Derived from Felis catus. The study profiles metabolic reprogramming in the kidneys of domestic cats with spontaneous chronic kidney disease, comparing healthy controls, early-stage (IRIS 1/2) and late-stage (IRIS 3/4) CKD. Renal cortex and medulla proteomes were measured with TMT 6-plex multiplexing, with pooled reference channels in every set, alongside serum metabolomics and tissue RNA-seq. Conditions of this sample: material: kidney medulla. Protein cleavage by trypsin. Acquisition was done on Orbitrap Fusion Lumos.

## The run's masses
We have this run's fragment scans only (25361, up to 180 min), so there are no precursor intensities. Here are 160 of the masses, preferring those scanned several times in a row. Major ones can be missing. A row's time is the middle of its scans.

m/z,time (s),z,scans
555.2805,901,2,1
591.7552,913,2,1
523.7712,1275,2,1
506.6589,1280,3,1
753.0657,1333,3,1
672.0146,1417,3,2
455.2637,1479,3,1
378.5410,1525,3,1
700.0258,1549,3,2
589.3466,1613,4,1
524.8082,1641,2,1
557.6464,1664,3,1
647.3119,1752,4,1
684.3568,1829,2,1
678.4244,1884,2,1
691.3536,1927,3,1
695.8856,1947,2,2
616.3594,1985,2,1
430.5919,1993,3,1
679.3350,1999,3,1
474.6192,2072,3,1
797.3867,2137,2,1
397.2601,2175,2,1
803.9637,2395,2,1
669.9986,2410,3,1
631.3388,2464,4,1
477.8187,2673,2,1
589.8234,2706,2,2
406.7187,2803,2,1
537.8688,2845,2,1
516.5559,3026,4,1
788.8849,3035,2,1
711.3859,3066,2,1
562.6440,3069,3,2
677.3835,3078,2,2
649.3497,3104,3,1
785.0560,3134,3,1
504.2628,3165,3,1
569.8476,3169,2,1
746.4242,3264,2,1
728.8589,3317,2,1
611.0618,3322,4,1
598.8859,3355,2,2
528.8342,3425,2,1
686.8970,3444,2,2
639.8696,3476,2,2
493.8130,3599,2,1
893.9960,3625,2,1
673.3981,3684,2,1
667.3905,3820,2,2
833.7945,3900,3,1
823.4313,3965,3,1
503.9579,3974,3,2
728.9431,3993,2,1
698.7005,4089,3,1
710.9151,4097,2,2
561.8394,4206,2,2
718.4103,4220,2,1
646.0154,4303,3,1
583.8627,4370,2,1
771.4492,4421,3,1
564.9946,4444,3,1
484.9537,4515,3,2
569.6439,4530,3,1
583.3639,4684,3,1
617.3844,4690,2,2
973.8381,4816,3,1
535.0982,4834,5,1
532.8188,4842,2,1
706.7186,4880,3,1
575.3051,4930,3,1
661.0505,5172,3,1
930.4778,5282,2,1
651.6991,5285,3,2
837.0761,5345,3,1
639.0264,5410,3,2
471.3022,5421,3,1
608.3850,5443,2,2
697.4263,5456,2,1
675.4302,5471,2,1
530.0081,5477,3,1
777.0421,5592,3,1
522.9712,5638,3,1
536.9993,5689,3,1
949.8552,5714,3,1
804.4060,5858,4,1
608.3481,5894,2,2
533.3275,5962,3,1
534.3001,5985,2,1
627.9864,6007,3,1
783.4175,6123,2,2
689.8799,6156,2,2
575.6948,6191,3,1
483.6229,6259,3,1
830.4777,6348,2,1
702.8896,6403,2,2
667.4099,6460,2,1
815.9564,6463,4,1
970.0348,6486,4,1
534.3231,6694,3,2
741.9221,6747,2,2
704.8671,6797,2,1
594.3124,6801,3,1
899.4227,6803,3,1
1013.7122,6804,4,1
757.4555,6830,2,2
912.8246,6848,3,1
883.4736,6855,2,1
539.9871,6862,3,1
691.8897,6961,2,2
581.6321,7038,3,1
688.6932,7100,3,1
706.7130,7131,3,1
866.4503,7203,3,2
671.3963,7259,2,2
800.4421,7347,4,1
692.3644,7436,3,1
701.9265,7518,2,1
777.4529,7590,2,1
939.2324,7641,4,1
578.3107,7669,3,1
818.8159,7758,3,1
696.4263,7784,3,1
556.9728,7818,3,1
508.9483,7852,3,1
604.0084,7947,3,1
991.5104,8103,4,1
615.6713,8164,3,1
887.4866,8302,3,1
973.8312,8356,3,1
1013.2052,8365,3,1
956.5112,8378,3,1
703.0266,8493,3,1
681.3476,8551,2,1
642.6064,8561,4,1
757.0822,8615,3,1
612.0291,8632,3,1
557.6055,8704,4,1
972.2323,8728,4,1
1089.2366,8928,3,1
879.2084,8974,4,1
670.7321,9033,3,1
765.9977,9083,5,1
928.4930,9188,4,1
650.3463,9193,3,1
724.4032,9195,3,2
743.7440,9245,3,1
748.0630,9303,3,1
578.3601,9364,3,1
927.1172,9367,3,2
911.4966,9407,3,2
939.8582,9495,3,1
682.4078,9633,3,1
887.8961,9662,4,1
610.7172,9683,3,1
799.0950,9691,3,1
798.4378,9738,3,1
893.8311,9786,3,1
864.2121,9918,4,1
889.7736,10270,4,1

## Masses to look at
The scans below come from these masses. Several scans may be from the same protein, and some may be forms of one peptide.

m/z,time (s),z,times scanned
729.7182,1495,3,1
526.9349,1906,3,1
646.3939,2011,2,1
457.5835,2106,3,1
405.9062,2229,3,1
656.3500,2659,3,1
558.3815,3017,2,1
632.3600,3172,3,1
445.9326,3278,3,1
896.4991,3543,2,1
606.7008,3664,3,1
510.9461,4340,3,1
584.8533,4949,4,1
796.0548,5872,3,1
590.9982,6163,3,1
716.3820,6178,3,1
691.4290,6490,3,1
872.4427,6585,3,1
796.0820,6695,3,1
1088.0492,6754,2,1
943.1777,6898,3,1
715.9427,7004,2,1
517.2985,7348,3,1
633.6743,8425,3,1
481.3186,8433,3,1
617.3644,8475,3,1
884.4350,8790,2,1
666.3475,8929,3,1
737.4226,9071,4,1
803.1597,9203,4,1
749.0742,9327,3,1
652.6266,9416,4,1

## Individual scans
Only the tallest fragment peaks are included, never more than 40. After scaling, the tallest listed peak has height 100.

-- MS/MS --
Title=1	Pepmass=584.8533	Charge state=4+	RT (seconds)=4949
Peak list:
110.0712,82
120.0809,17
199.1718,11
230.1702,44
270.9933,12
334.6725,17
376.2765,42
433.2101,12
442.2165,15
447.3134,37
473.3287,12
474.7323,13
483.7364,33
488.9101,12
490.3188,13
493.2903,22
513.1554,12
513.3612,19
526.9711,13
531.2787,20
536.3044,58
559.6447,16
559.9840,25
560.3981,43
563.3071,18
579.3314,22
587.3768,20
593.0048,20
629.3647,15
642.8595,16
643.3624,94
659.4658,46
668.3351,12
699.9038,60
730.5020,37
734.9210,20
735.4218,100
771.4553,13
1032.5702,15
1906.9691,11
Assignments:
y1 +K(+229.16) 376.2765
y2 +A 447.3134
y3 +L 560.3981
y4 +V 659.4658
y5 +A 730.5020
b5++ 493.2903
b7++ +TA 579.3314
b8++ +Q 643.3624
b9++ +L 699.9038
b10++ +A 735.4218
b11+++ +H 536.3044
b12+++ +A 559.9840
b13+++ +V 593.0048
imm(H) 110.0712
intact tag 230.1702
Peptide: (+229.16)-K(+229.16)GPEDTAQLAHAVLAK(+229.16) (confidence 99%)

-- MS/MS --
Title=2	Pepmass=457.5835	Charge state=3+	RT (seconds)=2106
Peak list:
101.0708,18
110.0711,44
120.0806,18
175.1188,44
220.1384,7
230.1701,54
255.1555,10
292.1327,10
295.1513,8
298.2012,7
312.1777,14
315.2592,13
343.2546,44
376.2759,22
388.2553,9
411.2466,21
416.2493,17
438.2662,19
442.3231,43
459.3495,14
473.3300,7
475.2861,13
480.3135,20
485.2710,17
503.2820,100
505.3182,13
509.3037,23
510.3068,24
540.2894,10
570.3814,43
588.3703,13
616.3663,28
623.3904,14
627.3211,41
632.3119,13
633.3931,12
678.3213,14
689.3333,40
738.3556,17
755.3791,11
Assignments:
y1 +R 175.1188
y2 +H 312.1777
y3 +V 411.2466
y4 +E 540.2894
y5 +S 627.3211
y6 +Q 755.3791
b1 +(+229.16)-W 416.2493
b2 +S 503.2820
b3 +L 616.3663
y2-NH3 295.1513
y6-NH3 738.3556
b2-H2O 485.2710
a1 388.2553
a2 475.2861
a3 588.3703
imm(Q) 101.0708
imm(H) 110.0711
intact tag 230.1701
Peptide: (+229.16)-WSLQSEVHR (confidence 99%)

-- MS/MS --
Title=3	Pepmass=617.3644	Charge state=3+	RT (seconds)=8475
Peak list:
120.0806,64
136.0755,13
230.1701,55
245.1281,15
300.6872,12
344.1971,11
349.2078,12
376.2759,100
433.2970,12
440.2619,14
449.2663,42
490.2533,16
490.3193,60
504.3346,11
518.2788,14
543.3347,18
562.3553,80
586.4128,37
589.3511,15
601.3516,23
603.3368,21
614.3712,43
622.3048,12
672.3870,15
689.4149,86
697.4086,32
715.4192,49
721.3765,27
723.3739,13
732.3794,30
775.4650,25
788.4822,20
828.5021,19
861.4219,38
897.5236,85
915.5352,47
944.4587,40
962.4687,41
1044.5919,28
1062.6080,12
Assignments:
y1 +K(+229.16) 376.2759
y2 +N 490.3193
y4 +AQ 689.4149
y5 +V 788.4822
b3 +(+229.16)-ALE 543.3347
b4 +A 614.3712
b5 +T 715.4192
b6 +L 828.5021
b7 +S 915.5352
b8 +F 1062.6080
y3-NH3 601.3516
y4-NH3 672.3870
b5-H2O 697.4086
b7-H2O 897.5236
b8-H2O 1044.5919
imm(F) 120.0806
intact tag 230.1701
Peptide: (+229.16)-ALEATLSFVAQNK(+229.16) (confidence 99%)
Probable second peptide in the scan: (+229.16)-MELEETINVWK(+229.16) [z=3] - b2 490.2533, y2 562.3553, b3 603.3368, b4 732.3794, y4 775.4650, b5 861.4219, b6 962.4687

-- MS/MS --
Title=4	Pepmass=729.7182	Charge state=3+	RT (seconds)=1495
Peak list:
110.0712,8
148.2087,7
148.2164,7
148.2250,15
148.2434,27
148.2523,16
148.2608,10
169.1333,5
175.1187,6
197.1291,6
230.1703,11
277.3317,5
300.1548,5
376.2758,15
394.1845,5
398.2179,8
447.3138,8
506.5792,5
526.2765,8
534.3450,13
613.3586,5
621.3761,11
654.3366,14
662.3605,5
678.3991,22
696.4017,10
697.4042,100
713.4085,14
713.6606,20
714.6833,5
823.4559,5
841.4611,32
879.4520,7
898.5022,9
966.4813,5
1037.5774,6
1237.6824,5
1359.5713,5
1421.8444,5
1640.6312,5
Assignments:
y1 +K(+229.16) 376.2758
y2 +A 447.3138
y3 +S 534.3450
y4 +S 621.3761
y5 +G 678.3991
y6 +Y 841.4611
y8 +PV 1037.5774
b3 +FIH 398.2179
b4 +Q 526.2765
b5 +Q 654.3366
b7 +PQ 879.4520
b8 +S 966.4813
y6-H2O 823.4559
int(HQQ) 394.1845
imm(H) 110.0712
intact tag 230.1703
Peptide: FIHQQPQSPSPVYGSSAK(+229.16) (confidence 99%)

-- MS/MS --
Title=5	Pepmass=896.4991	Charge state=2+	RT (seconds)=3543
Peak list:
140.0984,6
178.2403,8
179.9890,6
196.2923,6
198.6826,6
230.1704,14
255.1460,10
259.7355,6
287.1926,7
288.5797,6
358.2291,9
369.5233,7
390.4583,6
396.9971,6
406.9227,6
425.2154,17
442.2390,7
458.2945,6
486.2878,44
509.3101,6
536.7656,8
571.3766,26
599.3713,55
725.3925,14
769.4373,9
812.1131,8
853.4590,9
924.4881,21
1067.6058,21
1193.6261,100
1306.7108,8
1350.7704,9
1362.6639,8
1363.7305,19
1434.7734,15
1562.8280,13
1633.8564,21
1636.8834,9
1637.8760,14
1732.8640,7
Assignments:
y8 1193.6261
y9 +L 1306.7108
y10 +Q 1434.7734
b1 +(+229.16)-Q 358.2291
b2 +Q 486.2878
b3 +L 599.3713
a2 458.2945
a3 571.3766
intact tag 230.1704
Peptide: (+229.16)-QQLQSGRQC(+57.02)TK(+229.16) (confidence 90%)

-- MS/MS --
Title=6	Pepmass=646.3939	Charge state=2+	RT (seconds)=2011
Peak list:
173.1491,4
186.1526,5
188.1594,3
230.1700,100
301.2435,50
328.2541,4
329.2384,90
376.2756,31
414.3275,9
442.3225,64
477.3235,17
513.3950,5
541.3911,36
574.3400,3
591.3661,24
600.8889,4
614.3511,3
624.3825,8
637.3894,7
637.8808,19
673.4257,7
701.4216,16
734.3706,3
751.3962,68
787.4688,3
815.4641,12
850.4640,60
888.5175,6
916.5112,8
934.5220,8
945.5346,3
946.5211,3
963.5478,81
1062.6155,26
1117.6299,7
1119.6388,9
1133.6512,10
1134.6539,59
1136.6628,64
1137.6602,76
Assignments:
y1 +K(+229.16) 376.2756
y2 +T 477.3235
y3 +N 591.3661
y4 +C(+57.02) 751.3962
y5 +V 850.4640
y6 +I 963.5478
b1 +(+229.16)-V 329.2384
b2 +I 442.3225
b3 +V 541.3911
b4 +C(+57.02) 701.4216
b5 +N 815.4641
b6 +T 916.5112
y3-NH3 574.3400
y4-NH3 734.3706
y6-H2O 945.5346
y6-NH3 946.5211
a1 301.2435
a2 414.3275
a3 513.3950
a4 673.4257
a5 787.4688
a6 888.5175
p-H2O++ 637.3894
p-NH3++ 637.8808
intact tag 230.1700
Peptide: (+229.16)-VIVC(+57.02)NTK(+229.16) (confidence 99%)

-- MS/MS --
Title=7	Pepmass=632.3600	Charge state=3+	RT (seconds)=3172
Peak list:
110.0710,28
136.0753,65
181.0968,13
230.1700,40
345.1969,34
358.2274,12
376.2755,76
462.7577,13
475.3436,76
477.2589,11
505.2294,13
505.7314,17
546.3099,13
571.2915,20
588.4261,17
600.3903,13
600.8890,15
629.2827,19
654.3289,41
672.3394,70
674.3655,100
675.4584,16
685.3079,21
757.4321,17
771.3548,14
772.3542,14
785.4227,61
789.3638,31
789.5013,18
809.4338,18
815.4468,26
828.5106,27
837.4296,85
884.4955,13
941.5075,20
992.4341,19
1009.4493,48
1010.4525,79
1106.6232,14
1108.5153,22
Assignments:
y1 +K(+229.16) 376.2755
y2 +V 475.3436
y3 +L 588.4261
y4 +S 675.4584
y5 +N 789.5013
b1 +(+229.16)-Q 358.2274
b3 +TS 546.3099
b4 +Q 674.3655
b5 +Y 837.4296
a5 809.4338
imm(Y) 136.0753
intact tag 230.1700
Peptide: (+229.16)-QTSQYPTANSLVK(+229.16) (confidence 99%)

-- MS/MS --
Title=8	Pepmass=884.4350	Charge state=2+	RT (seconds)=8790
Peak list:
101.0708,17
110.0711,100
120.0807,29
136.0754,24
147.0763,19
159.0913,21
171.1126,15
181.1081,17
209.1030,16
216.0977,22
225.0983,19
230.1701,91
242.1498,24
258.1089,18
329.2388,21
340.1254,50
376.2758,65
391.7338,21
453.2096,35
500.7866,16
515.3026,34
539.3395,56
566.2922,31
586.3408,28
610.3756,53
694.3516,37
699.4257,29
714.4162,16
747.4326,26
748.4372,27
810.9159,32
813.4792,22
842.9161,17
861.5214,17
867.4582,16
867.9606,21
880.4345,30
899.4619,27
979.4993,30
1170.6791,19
Assignments:
y1 +Q 147.0763
b2 +SH 225.0983
b3 +D 340.1254
b4 +I 453.2096
b5 +L 566.2922
b6 +Q 694.3516
b7 +W 880.4345
b8 +V 979.4993
y2-NH3 258.1089
imm(Q) 101.0708
imm(H) 110.0711
imm(W) 159.0913
Peptide: SHDILQWVLQADSQQ (confidence 99%)

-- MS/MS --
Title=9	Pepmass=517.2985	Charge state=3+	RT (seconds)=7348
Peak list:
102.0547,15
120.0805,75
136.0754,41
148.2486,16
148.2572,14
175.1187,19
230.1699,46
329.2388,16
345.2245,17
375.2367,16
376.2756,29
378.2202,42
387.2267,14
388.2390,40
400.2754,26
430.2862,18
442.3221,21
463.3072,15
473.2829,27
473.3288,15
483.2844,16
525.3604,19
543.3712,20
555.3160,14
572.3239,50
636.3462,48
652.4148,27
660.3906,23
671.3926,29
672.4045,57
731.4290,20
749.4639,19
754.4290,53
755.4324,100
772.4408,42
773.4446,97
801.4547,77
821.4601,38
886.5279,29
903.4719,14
Assignments:
y1 +R 175.1187
y3 +AV 345.2245
y4 +Q 473.2829
y5 +Y 636.3462
b1 +(+229.16)-V 329.2388
b2 +L 442.3221
b3 +T 543.3712
b5 +EE 801.4547
b3-H2O 525.3604
imm(E) 102.0547
imm(Y) 136.0754
intact tag 230.1699
Peptide: (+229.16)-VLTEELYQAVR (confidence 99%)

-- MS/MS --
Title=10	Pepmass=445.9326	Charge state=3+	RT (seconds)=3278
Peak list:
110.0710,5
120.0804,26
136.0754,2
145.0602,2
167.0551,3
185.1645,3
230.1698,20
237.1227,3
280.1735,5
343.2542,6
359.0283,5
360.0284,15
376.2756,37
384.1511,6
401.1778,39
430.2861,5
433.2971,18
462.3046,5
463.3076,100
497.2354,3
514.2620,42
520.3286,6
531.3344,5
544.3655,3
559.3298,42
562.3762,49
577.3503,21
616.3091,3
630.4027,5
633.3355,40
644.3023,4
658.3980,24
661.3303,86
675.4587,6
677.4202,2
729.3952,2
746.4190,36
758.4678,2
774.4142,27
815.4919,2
Assignments:
y1 +K(+229.16) 376.2756
y2 +S 463.3076
y3 +V 562.3762
y4 +I 675.4587
b3 +RED 401.1778
b4 +L 514.2620
b5 +F 661.3303
b6 +I 774.4142
y3-H2O 544.3655
b3-NH3 384.1511
b4-NH3 497.2354
b5-NH3 644.3023
a5 633.3355
a6 746.4190
imm(F) 120.0804
intact tag 230.1698
Peptide: REDLFIVSK(+229.16) (confidence 99%)

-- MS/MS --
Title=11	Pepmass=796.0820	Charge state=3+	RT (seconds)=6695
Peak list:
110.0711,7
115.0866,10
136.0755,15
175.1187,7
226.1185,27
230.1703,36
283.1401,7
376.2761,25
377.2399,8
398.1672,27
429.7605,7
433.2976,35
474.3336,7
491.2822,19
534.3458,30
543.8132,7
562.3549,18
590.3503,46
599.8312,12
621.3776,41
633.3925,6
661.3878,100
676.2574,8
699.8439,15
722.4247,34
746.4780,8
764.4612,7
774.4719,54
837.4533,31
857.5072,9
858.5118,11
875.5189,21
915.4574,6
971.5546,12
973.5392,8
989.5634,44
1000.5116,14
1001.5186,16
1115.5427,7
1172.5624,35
Assignments:
y1 +K(+229.16) 376.2761
y2 +G 433.2976
y3 +T 534.3458
y4 +S 621.3776
y5 +T 722.4247
y6 +D 837.4533
y7 +Y 1000.5116
y8 +D 1115.5427
y9 +G 1172.5624
b1 +(+229.16)-F 377.2399
b2 +N 491.2822
b3 +V 590.3503
b4 +A 661.3878
b5 +I 774.4719
b6 +T 875.5189
b7 +N 989.5634
b6-H2O 857.5072
b7-H2O 971.5546
a3 562.3549
a4 633.3925
a5 746.4780
int(PQ) 226.1185
int(PQG) 283.1401
int(PQGD) 398.1672
int(PQGDYD) 676.2574
imm(Y) 136.0755
intact tag 230.1703
y7 iso1 1001.5186
Peptide: (+229.16)-FNVAITNPQGDYDTSTGK(+229.16) (confidence 99%)

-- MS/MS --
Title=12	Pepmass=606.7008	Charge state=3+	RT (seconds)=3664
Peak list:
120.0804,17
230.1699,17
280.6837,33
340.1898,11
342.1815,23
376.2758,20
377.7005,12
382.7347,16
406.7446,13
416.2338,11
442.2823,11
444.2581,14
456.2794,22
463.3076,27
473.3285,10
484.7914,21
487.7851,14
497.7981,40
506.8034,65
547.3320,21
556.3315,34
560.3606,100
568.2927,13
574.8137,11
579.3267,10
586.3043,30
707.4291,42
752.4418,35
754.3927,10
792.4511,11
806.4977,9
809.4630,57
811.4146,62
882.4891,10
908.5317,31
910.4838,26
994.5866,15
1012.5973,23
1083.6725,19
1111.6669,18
Assignments:
y1 +K(+229.16) 376.2758
y2 +S 463.3076
y3 +P 560.3606
y3++ 280.6837
y4 +F 707.4291
y5 +V 806.4977
b5++ 406.7446
b6++ +V 456.2794
b7 +T 1012.5973
b7++ 506.8034
b8 +V 1111.6669
b8++ 556.3315
b7-H2O 994.5866
b7-H2O++ 497.7981
b8-H2O++ 547.3320
a8 1083.6725
imm(F) 120.0804
intact tag 230.1699
Peptide: (+229.16)-RVEPTVTVFPSK(+229.16) (confidence 99%)

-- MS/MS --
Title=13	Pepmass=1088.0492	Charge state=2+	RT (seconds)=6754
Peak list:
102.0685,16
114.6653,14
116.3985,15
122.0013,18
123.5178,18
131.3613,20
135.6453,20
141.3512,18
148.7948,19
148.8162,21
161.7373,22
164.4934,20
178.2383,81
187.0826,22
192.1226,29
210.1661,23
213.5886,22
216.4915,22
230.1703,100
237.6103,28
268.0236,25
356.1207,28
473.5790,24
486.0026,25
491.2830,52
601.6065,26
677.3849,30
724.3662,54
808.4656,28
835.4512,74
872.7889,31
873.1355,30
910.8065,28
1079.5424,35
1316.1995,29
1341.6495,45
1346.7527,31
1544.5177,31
Assignments:
y6 724.3662
b2 +(+229.16)-FN 491.2830
b4 +VS 677.3849
b6 +GT 835.4512
p-NH3++ 1079.5424
intact tag 230.1703
Peptide: (+229.16)-FNVSGTPEQYVPYSTTR (confidence 90%)

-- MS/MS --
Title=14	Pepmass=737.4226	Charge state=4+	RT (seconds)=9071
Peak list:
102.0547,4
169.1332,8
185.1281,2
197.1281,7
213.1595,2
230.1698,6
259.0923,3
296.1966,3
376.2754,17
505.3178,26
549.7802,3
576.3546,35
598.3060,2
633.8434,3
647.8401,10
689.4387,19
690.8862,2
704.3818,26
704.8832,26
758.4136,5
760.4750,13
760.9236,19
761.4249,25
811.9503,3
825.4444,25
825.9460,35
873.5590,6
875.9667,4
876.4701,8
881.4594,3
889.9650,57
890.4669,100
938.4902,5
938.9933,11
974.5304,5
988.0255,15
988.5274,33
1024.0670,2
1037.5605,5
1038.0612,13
Assignments:
y1 +K(+229.16) 376.2754
y2 +E 505.3178
y3 +A 576.3546
y4 +L 689.4387
y5 +A 760.4750
y6 +L 873.5590
b4 758.4136
b7++ +PNE 549.7802
b8++ +P 598.3060
b9++ +V 647.8401
b10++ +L 704.3818
b11++ +L 760.9236
b12++ +E 825.4444
b13++ +E 889.9650
b14++ +P 938.4902
b15++ +V 988.0255
b16++ +V 1037.5605
b13-NH3++ 881.4594
int(PV-CO) 169.1332
int(LA) 185.1281
int(PV) 197.1281
int(VL) 213.1595
int(EE) 259.0923
int(PVV) 296.1966
imm(E) 102.0547
intact tag 230.1698
b10++ iso1 704.8832
b11++ iso1 761.4249
b12++ iso1 825.9460
b13++ iso1 890.4669
b15++ iso1 988.5274
Peptide: (+229.16)-AWRDPNEPVLLEEPVVLALAEK(+229.16) (confidence 99%)

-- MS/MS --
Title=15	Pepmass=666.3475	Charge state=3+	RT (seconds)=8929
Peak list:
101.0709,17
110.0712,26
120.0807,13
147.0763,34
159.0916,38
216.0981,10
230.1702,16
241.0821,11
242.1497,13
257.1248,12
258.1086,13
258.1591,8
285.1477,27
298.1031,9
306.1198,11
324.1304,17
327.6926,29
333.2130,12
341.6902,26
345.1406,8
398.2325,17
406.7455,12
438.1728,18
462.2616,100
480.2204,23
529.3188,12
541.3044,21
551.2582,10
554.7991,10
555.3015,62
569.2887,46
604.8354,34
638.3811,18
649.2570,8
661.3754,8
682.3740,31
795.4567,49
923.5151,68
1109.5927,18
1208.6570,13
Compared with scan 8, this peptide measures about 229.17 Da heavier. Recurring here: that scan's y1. Shifted by that mass: that scan's b3 to 569.2887, b4 to 682.3740, b5 to 795.4567, b6 to 923.5151, b7 to 1109.5927.
Assignments:
y1 +Q 147.0763
b3 +(+229.16)-SHD 569.2887
b3++ 285.1477
b4 +I 682.3740
b4++ 341.6902
b5 +L 795.4567
b5++ 398.2325
b6 +Q 923.5151
b6++ 462.2616
b7 +W 1109.5927
b7++ 555.3015
b8 +V 1208.6570
b8++ 604.8354
b9++ +L 661.3754
y2-H2O 257.1248
y2-NH3 258.1086
y3-NH3 345.1406
int(SQ) 216.0981
int(LQ) 242.1497
imm(Q) 101.0709
imm(H) 110.0712
imm(W) 159.0916
intact tag 230.1702
Peptide: (+229.16)-SHDILQWVLQADSQQ (confidence 99%)

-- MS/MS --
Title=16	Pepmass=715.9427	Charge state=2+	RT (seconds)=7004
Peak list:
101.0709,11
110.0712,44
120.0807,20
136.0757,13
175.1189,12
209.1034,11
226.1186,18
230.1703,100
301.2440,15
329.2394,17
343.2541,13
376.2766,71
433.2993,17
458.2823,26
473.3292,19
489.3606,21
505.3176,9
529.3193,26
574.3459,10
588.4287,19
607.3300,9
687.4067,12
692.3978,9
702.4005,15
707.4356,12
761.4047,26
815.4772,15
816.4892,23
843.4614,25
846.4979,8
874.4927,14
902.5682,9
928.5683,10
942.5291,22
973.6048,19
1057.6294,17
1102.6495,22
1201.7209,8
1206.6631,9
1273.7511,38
Assignments:
y1 +K(+229.16) 376.2766
y2 +L 489.3606
y3 +V 588.4287
y5 +WQ 902.5682
y6 +A 973.6048
y7 +E 1102.6495
b1 +(+229.16)-V 329.2394
b2 +E 458.2823
b3 +A 529.3193
b5 +WQ 843.4614
b6 +V 942.5291
a1 301.2440
p-NH3++ 707.4356
imm(Q) 101.0709
intact tag 230.1703
Peptide: (+229.16)-VEAWQVLK(+229.16) (confidence 99%)

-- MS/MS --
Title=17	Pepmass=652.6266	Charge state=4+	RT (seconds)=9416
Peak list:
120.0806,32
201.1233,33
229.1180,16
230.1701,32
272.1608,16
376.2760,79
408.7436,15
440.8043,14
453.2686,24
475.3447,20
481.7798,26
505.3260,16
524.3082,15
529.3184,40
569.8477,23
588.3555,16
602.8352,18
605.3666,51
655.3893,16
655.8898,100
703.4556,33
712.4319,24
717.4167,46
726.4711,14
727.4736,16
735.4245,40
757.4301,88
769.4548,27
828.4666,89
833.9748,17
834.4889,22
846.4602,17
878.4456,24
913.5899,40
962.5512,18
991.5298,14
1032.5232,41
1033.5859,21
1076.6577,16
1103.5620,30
Assignments:
y1 +K(+229.16) 376.2760
y3++ +FK(+229.16) 440.8043
y4++ +E 505.3260
y5++ +E 569.8477
y6++ +A 605.3666
y7++ +T 655.8898
y8++ +L 712.4319
y9++ +N 769.4548
y10++ +E 833.9748
b3 +(+229.16)-DAI 529.3184
b5 +LD 757.4301
b6 +A 828.4666
int(LD-CO) 201.1233
int(LD) 229.1180
imm(F) 120.0806
intact tag 230.1701
Peptide: (+229.16)-DAILDALENLTAEEFK(+229.16)K(+229.16) (confidence 99%)

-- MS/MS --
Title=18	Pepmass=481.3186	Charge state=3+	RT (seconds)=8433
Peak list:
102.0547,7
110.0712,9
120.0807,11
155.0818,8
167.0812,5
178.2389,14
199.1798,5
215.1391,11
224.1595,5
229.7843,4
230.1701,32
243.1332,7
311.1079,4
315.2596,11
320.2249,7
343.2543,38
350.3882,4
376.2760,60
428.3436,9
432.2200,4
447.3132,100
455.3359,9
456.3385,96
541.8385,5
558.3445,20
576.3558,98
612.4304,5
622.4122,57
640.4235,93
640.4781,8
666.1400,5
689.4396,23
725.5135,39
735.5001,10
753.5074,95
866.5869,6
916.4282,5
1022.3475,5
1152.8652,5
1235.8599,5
Assignments:
y1 +K(+229.16) 376.2760
y2 +A 447.3132
y2++ 224.1595
y3 +E 576.3558
y4 +L 689.4396
b1 +(+229.16)-L 343.2543
b2 +I 456.3385
b4 +PS 640.4235
b5 +L 753.5074
b6 +L 866.5869
y3-H2O 558.3445
y8-NH3++ 541.8385
b4-H2O 622.4122
b5-H2O 735.5001
a1 315.2596
a2 428.3436
a4 612.4304
a5 725.5135
int(LE-CO) 215.1391
int(LE) 243.1332
imm(E) 102.0547
intact tag 230.1701
Peptide: (+229.16)-LIPSLLEAK(+229.16) (confidence 99%)

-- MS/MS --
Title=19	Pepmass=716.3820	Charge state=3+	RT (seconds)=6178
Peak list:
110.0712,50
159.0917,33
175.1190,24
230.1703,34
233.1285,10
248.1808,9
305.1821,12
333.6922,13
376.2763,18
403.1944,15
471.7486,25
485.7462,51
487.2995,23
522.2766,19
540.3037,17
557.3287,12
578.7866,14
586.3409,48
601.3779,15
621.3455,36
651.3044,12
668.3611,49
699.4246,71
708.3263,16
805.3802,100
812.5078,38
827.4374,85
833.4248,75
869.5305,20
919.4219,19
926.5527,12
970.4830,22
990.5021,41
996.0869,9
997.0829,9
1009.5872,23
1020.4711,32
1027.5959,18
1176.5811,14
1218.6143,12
Assignments:
y1 +R 175.1190
y7 651.3044
y8 +G 708.3263
y9 +P 805.3802
y9++ 403.1944
y10 +N 919.4219
y11 +T 1020.4711
b3 +(+229.16)-NLE 586.3409
b4 +L 699.4246
b5 +L 812.5078
b6 +G 869.5305
b7 +G 926.5527
b8 +T 1027.5959
b8-H2O 1009.5872
intact tag 230.1703
Peptide: (+229.16)-NLELLGGTVTNPGGSGTSSR with an M+1 precursor (confidence 99%)

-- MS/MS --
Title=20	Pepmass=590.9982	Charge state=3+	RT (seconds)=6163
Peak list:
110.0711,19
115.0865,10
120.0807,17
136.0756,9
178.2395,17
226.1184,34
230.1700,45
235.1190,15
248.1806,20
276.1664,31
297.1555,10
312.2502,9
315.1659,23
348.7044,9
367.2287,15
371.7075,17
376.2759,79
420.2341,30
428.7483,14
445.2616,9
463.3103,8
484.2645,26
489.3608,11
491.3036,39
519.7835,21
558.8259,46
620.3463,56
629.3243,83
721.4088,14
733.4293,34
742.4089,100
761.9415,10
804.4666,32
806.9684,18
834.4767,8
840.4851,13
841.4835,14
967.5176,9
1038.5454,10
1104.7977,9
Assignments:
y1 +K(+229.16) 376.2759
y2 +D 491.3036
y3 +E 620.3463
y4 +L 733.4293
y5 +A 804.4666
b1 +(+229.16)-H 367.2287
b3 +FD 629.3243
b3++ 315.1659
b4 +L 742.4089
b4++ 371.7075
b5++ +P 420.2341
b6 +Q 967.5176
b6++ 484.2645
b7++ +A 519.7835
int(PQ) 226.1184
int(PQA) 297.1555
imm(H) 110.0711
imm(F) 120.0807
intact tag 230.1700
Peptide: (+229.16)-HFDLPQALEDK(+229.16) (confidence 99%)

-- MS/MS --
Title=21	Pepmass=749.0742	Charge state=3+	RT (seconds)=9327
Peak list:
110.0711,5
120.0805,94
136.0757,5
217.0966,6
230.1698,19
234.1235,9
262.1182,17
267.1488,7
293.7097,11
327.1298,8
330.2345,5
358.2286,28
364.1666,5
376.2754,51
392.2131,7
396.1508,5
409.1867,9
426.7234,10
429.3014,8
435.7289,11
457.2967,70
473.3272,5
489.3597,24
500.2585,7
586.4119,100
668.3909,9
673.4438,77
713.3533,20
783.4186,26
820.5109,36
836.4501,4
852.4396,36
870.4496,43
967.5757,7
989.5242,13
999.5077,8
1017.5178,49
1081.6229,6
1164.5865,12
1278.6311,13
Assignments:
y1 +K(+229.16) 376.2754
y2 +L 489.3597
y3 +P 586.4119
y3++ 293.7097
y4 +S 673.4438
y5 +F 820.5109
y6 +F 967.5757
y7 +N 1081.6229
b1 +(+229.16)-Q 358.2286
b2 +V 457.2967
b4 +PN 668.3909
b5 +D 783.4186
b6 +S 870.4496
b7 +F 1017.5178
b8 +F 1164.5865
b9 +N 1278.6311
b6-H2O 852.4396
b7-H2O 999.5077
a1 330.2345
a2 429.3014
a7 989.5242
int(FN-CO) 234.1235
int(FN) 262.1182
int(PND) 327.1298
int(FFN) 409.1867
imm(F) 120.0805
intact tag 230.1698
Peptide: (+229.16)-QVPNDSFFNFFSPLK(+229.16) (confidence 99%)

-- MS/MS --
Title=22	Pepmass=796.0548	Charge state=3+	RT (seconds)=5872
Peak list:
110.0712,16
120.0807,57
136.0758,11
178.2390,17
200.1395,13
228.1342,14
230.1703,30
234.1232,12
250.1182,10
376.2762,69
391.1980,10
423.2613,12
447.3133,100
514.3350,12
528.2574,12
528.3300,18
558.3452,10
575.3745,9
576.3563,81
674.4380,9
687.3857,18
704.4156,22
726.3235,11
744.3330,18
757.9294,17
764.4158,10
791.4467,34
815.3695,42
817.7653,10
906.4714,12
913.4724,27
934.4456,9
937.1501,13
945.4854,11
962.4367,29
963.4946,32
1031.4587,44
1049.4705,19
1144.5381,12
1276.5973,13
Assignments:
y1 +K(+229.16) 376.2762
y2 +A 447.3133
y3 +E 576.3563
y4 +Q 704.4156
y5 +S 791.4467
y6 +D 906.4714
y7 +G 963.4946
b2 +NL 228.1342
b3 +Y 391.1980
b4 +H 528.2574
b6 +SE 744.3330
b7 +A 815.3695
b8 +F 962.4367
b9 +S 1049.4705
b11 +IN 1276.5973
y3-H2O 558.3452
y4-NH3 687.3857
y7-H2O 945.4854
b6-H2O 726.3235
b9-H2O 1031.4587
b10-H2O 1144.5381
a2 200.1395
a8 934.4456
imm(H) 110.0712
imm(F) 120.0807
imm(Y) 136.0758
intact tag 230.1703
Peptide: NLYHSEAFSINFGDSQEAK(+229.16) (confidence 99%)

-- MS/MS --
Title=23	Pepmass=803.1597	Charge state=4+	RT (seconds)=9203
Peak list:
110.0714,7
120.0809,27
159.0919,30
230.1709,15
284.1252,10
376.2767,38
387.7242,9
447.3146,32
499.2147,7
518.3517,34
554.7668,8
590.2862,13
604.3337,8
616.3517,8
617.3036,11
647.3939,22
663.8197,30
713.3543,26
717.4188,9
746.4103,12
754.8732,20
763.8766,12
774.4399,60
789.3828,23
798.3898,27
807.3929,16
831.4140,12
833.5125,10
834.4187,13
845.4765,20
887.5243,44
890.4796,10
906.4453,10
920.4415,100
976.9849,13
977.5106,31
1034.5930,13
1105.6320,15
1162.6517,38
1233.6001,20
Assignments:
y1 +K(+229.16) 376.2767
y2 +A 447.3146
y3 +A 518.3517
y4 +E 647.3939
y6 +DQ 890.4796
y7 +S 977.5106
y14++ 831.4140
b4 604.3337
b5 +L 717.4188
b6 +G 774.4399
b7 +I 887.5243
b8 +F 1034.5930
b9 +A 1105.6320
b10 +G 1162.6517
int(PAD) 284.1252
int(PADTN) 499.2147
imm(F) 120.0809
imm(W) 159.0919
intact tag 230.1709
Peptide: (+229.16)-GMVSLGIFAGWAEPADTNSVSDQEAAK(+229.16) (confidence 99%)

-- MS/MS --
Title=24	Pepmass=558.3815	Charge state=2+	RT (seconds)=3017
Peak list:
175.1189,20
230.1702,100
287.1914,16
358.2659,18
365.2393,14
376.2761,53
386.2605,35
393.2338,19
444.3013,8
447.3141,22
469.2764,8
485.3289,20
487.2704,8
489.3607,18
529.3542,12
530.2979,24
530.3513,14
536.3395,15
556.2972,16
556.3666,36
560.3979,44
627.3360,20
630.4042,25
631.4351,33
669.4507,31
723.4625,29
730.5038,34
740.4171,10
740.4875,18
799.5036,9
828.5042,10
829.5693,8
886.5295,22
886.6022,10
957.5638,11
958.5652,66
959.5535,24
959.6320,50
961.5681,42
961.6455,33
Assignments:
y1 +K(+229.16) 376.2761
y2 +A 447.3141
y3 +L 560.3979
y4 +A 631.4351
y5 +V 730.5038
y6 +V 829.5693
b1 +(+229.16)-G 287.1914
b2 +V 386.2605
b3 +V 485.3289
b4 +A 556.3666
b5 +L 669.4507
b6 +A 740.4875
a2 358.2659
intact tag 230.1702
Peptide: (+229.16)-GVVALAK(+229.16) (confidence 90%)

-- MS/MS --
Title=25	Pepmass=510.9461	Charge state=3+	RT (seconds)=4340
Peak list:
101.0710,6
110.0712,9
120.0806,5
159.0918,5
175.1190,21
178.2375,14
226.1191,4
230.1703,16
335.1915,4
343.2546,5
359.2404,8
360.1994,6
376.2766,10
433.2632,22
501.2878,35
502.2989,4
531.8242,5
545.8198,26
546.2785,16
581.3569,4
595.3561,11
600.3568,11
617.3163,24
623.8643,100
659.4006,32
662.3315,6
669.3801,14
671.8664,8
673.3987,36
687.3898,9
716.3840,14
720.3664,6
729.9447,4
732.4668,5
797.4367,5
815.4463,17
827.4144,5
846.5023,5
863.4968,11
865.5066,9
Assignments:
y1 +R 175.1190
y3 +QG 360.1994
y4 +W 546.2785
y5 +A 617.3163
y6 +V 716.3840
b3 +(+229.16)-GVD 501.2878
b4 +V 600.3568
b5 +S 687.3898
b6 +Q 815.4463
y7-NH3 827.4144
b5-H2O 669.3801
b6-H2O 797.4367
imm(Q) 101.0710
imm(W) 159.0918
intact tag 230.1703
Peptide: (+229.16)-GVDVSQVAWQGR (confidence 99%)

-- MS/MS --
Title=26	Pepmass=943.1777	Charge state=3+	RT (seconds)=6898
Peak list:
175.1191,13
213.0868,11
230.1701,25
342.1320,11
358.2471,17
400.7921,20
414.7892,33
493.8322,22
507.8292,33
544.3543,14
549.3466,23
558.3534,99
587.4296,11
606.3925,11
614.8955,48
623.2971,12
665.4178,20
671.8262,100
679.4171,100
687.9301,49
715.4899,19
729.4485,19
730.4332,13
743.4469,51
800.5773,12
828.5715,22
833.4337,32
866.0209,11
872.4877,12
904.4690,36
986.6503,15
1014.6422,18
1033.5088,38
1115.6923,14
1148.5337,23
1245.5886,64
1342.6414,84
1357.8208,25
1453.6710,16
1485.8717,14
Assignments:
y1 +R 175.1191
y8 833.4337
y9 +A 904.4690
y10 +E 1033.5088
y11 +D 1148.5337
y12 +P 1245.5886
y12++ 623.2971
y13 +P 1342.6414
y13++ 671.8262
b1 +(+229.16)-K(+229.16) 587.4296
b2 +Q 715.4899
b2++ 358.2471
b3 +I 828.5715
b3++ 414.7892
b4 +W 1014.6422
b4++ 507.8292
b5 +T 1115.6923
b5++ 558.3534
b6++ +L 614.8955
b7 +E 1357.8208
b7++ 679.4171
b8 +Q 1485.8717
b8++ 743.4469
y14-NH3 1453.6710
b5-H2O++ 549.3466
a3 800.5773
a4 986.6503
int(PD) 213.0868
int(PDE) 342.1320
intact tag 230.1701
Peptide: (+229.16)-K(+229.16)QIWTLEQPPDEAGSAAVC(+57.02)LR (confidence 99%)

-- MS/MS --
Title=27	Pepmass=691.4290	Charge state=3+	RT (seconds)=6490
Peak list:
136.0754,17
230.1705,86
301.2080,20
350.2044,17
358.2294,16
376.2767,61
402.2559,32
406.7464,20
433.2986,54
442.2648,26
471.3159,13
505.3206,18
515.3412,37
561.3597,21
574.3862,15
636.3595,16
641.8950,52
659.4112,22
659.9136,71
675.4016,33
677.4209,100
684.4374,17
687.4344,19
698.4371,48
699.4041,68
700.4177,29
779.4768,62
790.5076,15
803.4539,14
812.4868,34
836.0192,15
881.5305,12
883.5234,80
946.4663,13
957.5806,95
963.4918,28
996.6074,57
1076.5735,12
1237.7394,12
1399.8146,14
Assignments:
y1 +K(+229.16) 376.2767
y4 +PGF 677.4209
y5 +L 790.5076
y6++ +K(+229.16) 574.3862
y8++ +PE 687.4344
y10++ +PS 779.4768
y11++ +L 836.0192
b1 +(+229.16)-A 301.2080
b2 +T 402.2559
b3 +L 515.3412
b8++ 641.8950
b9++ +L 698.4371
y4-H2O 659.4112
int(PSPEK(+229.16)L) 881.5305
intact tag 230.1705
Peptide: (+229.16)-ATLPSPEK(+229.16)LPGFK(+229.16) (confidence 98%)
Probable second peptide in the scan: (+229.16)-QLNNLALLC(+57.02)QNQGK(+229.16) [z=3] - y2 433.2986, b2 471.3159, y3 561.3597, y4 675.4016, b4 699.4041, b5 812.4868, b6 883.5234, y6 963.4918, b7 996.6074, y7 1076.5735

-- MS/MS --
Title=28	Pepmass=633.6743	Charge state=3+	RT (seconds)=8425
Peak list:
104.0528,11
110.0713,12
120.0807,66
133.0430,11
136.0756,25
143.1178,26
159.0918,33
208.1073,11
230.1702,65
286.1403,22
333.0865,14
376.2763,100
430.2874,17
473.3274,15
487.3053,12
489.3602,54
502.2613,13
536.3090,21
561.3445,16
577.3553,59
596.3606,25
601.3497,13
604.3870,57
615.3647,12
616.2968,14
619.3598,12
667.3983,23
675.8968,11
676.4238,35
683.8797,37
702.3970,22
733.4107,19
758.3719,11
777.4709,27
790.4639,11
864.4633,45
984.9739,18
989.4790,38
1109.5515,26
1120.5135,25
Assignments:
y1 +K(+229.16) 376.2763
y2 +L 489.3602
y3 +D 604.3870
y4 +W 790.4639
b2 +(+229.16)-SI 430.2874
b3 +F 577.3553
b4 +V 676.4238
b5 +T 777.4709
b8 +C(+57.02)GD 1109.5515
int(C(+57.02)GD) 333.0865
imm(F) 120.0807
imm(C(cam)) 133.0430
imm(W) 159.0918
intact tag 230.1702
Peptide: (+229.16)-SIFVTC(+57.02)GDWDLK(+229.16) (confidence 99%)
Probable second peptide in the scan: (+229.16)-IWDSEEMLAGYK(+229.16) [z=3] - y3 596.3606, y4 667.3983, b6 989.4790, b7 1120.5135

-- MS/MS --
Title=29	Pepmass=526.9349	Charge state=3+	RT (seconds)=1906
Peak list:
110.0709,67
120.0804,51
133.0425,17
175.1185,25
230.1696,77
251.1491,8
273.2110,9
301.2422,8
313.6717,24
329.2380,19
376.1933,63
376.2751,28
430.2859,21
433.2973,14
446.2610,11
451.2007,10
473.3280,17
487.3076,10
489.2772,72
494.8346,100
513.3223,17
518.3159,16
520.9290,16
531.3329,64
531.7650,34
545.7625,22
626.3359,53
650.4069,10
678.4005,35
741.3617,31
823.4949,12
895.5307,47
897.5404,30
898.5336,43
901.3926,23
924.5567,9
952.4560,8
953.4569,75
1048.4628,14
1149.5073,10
Assignments:
y1 +R 175.1185
y3 +SN 376.1933
y4 +L 489.2772
y5 +H 626.3359
y5++ 313.6717
y6 +D 741.3617
y7 +C(+57.02) 901.3926
y7++ 451.2007
y8 +F 1048.4628
y9 +T 1149.5073
b1 +(+229.16)-V 329.2380
b2 +T 430.2859
b3 +T 531.3329
b4 +F 678.4005
b6 +C(+57.02)D 953.4569
b7++ +H 545.7625
b3-H2O 513.3223
a1 301.2422
a4 650.4069
p-H2O+++ 520.9290
int(HL) 251.1491
imm(H) 110.0709
imm(F) 120.0804
imm(C(cam)) 133.0425
intact tag 230.1696
Peptide: (+229.16)-VTTFC(+57.02)DHLSNR (confidence 99%)

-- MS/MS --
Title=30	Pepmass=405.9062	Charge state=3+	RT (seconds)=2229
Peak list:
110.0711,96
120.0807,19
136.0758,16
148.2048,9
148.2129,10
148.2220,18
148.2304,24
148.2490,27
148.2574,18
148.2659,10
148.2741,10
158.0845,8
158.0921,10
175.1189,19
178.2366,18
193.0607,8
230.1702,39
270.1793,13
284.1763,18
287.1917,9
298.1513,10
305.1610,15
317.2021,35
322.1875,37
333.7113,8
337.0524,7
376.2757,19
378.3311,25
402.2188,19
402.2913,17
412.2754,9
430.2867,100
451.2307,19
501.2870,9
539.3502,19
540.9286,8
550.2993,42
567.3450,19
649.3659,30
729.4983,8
Assignments:
y1 +R 175.1189
y2 +F 322.1875
y3 +E 451.2307
y4 +V 550.2993
y5 +V 649.3659
b1 +(+229.16)-S 317.2021
b2 +L 430.2867
b3 +H 567.3450
b3++ 284.1763
b4++ +V 333.7113
y1-NH3 158.0921
y2-NH3 305.1610
b2-H2O 412.2754
a2 402.2913
a3 539.3502
imm(H) 110.0711
imm(F) 120.0807
intact tag 230.1702
Peptide: (+229.16)-SLHVVEFR (confidence 99%)

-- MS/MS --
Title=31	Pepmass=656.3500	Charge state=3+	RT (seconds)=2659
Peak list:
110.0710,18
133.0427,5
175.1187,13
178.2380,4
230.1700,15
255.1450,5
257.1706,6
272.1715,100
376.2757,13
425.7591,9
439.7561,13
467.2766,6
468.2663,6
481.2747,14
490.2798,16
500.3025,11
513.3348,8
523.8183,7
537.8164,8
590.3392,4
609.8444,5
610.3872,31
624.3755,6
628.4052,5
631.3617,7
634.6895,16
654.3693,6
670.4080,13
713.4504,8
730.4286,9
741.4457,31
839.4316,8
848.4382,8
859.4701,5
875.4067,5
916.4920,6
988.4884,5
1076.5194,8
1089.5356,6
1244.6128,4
Assignments:
y1 +R 175.1187
y2 +P 272.1715
y8 875.4067
y9 +L 988.4884
y10 +T 1089.5356
b3 +(+229.16)-AAQ 500.3025
b5 +IG 670.4080
b6 +A 741.4457
b7++ +H 439.7561
b8++ +T 490.2798
b10++ +LS 590.3392
b12++ +GA 654.3693
b15++ +C(+57.02)LD 848.4382
y2-NH3 255.1450
b8-H2O++ 481.2747
b9-H2O++ 537.8164
b11-H2O++ 609.8444
b15-H2O++ 839.4316
a6 713.4504
imm(H) 110.0710
imm(C(cam)) 133.0427
intact tag 230.1700
Peptide: (+229.16)-AAQIGAHTLSGAC(+57.02)LDPR (confidence 99%)

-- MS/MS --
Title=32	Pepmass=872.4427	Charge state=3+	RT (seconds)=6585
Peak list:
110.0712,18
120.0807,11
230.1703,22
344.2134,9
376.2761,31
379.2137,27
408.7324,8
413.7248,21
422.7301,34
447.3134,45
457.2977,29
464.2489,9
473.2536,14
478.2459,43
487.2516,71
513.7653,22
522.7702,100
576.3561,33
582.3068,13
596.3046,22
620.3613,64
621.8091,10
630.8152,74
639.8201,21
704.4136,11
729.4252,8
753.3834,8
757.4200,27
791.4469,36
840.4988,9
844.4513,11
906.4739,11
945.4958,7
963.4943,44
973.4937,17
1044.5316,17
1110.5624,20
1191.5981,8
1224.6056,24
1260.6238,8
Against scan 22, the neutral mass is about 229.16 Da heavier. Recurring here: scan 22's y1, y2, y3, y4, y5, y6 and y7. Moved by the same mass: scan 22's b2 to 457.2977, b3 to 620.3613, b4 to 757.4200, b6 to 973.4937, b7 to 1044.5316.
Assignments:
y1 +K(+229.16) 376.2761
y2 +A 447.3134
y3 +E 576.3561
y4 +Q 704.4136
y5 +S 791.4469
y6 +D 906.4739
y7 +G 963.4943
y8 +F 1110.5624
y9 +N 1224.6056
b1 +(+229.16)-N 344.2134
b2 +L 457.2977
b3 +Y 620.3613
b4 +H 757.4200
b4++ 379.2137
b5 +S 844.4513
b5++ 422.7301
b6 +E 973.4937
b6++ 487.2516
b7 +A 1044.5316
b7++ 522.7702
b8 +F 1191.5981
b8++ 596.3046
b9++ +S 639.8201
b11++ +IN 753.3834
b5-H2O++ 413.7248
b6-H2O++ 478.2459
b7-H2O++ 513.7653
b9-H2O 1260.6238
b9-H2O++ 630.8152
a4 729.4252
a6 945.4958
imm(H) 110.0712
imm(F) 120.0807
intact tag 230.1703
Peptide: (+229.16)-NLYHSEAFSINFGDSQEAK(+229.16) (confidence 99%)

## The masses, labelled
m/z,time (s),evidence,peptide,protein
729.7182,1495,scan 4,FIHQQPQSPSPVYGSSAK(+229.16),PXN
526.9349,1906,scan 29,(+229.16)-VTTFC(+57.02)DHLSNR,C1QC
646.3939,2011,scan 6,(+229.16)-VIVC(+57.02)NTK(+229.16),LGALS3
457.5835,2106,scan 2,(+229.16)-WSLQSEVHR,FSCN1
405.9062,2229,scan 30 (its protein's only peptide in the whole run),(+229.16)-SLHVVEFR,Small ribosomal subunit protein uS5m (A0ABI7XX25) (rests on one peptide)
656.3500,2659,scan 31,(+229.16)-AAQIGAHTLSGAC(+57.02)LDPR,ETFDH
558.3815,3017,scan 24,(+229.16)-GVVALAK(+229.16),AKR1C3
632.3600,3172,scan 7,(+229.16)-QTSQYPTANSLVK(+229.16),C1QC
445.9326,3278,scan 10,REDLFIVSK(+229.16),AKR1B1
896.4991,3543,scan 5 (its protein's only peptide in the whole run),(+229.16)-QQLQSGRQC(+57.02)TK(+229.16),NR2F2 (rests on one peptide)
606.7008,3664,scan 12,(+229.16)-RVEPTVTVFPSK(+229.16),Feca-DRB
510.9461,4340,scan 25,(+229.16)-GVDVSQVAWQGR,KHK
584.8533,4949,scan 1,(+229.16)-K(+229.16)GPEDTAQLAHAVLAK(+229.16),STXBP2
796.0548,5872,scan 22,NLYHSEAFSINFGDSQEAK(+229.16),SERPINA4
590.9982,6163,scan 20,(+229.16)-HFDLPQALEDK(+229.16),GBA3
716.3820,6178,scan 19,(+229.16)-NLELLGGTVTNPGGSGTSSR with an M+1 precursor,STXBP2
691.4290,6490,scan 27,(+229.16)-ATLPSPEK(+229.16)LPGFK(+229.16),UBA1
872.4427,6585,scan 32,(+229.16)-NLYHSEAFSINFGDSQEAK(+229.16),SERPINA4
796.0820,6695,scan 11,(+229.16)-FNVAITNPQGDYDTSTGK(+229.16),C1QC
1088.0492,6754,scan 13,(+229.16)-FNVSGTPEQYVPYSTTR,NDUFA12
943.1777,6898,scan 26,(+229.16)-K(+229.16)QIWTLEQPPDEAGSAAVC(+57.02)LR,FSCN1
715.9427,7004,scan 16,(+229.16)-VEAWQVLK(+229.16),CASR
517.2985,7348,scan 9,(+229.16)-VLTEELYQAVR,PYCARD
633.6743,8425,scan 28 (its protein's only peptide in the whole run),(+229.16)-SIFVTC(+57.02)GDWDLK(+229.16),ERI3 (rests on one peptide)
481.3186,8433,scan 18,(+229.16)-LIPSLLEAK(+229.16),GLYAT
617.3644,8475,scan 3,(+229.16)-ALEATLSFVAQNK(+229.16),CASR
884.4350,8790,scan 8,SHDILQWVLQADSQQ,LRRC59
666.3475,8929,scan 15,(+229.16)-SHDILQWVLQADSQQ,LRRC59
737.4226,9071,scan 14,(+229.16)-AWRDPNEPVLLEEPVVLALAEK(+229.16),AKR1A1
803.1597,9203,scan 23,(+229.16)-GMVSLGIFAGWAEPADTNSVSDQEAAK(+229.16),GBA3
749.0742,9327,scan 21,(+229.16)-QVPNDSFFNFFSPLK(+229.16),NAP1L4
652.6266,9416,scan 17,(+229.16)-DAILDALENLTAEEFK(+229.16)K(+229.16),PYCARD

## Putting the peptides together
- Scans 1 and 19: 2 peptides of Syntaxin binding protein 2 (STXBP2, A0ABI8ABW8). These scans cover residues 204-219 and 451-470 of its 604 residues.
- Scans 2 and 26: 2 peptides of Fascin (FSCN1, A0ABI7WIB7). These scans cover residues 43-63 and 101-109 of its 496 residues.
- Scans 3 and 16: 2 peptides of Extracellular calcium-sensing receptor (CASR, A0ABI7YY68). These scans cover residues 107-119 and 455-462 of its 1081 residues.
- Scans 7, 11 and 29: 3 peptides of C1q domain-containing protein (C1QC, A0ABI7YIW5). These scans cover residues 127-157 and 189-199 of its 245 residues.
- Scans 9 and 17: 2 peptides of PYD and CARD domain containing (PYCARD, A0ABI7YZT8). These scans cover residues 6-22 and 140-150 of its 195 residues.
- Scans 20 and 23: 2 peptides of Glucosylceramidase beta 3 (gene/pseudogene) (GBA3, A0ABI7ZGT9). These scans cover residues 120-130 and 218-244 of its 469 residues.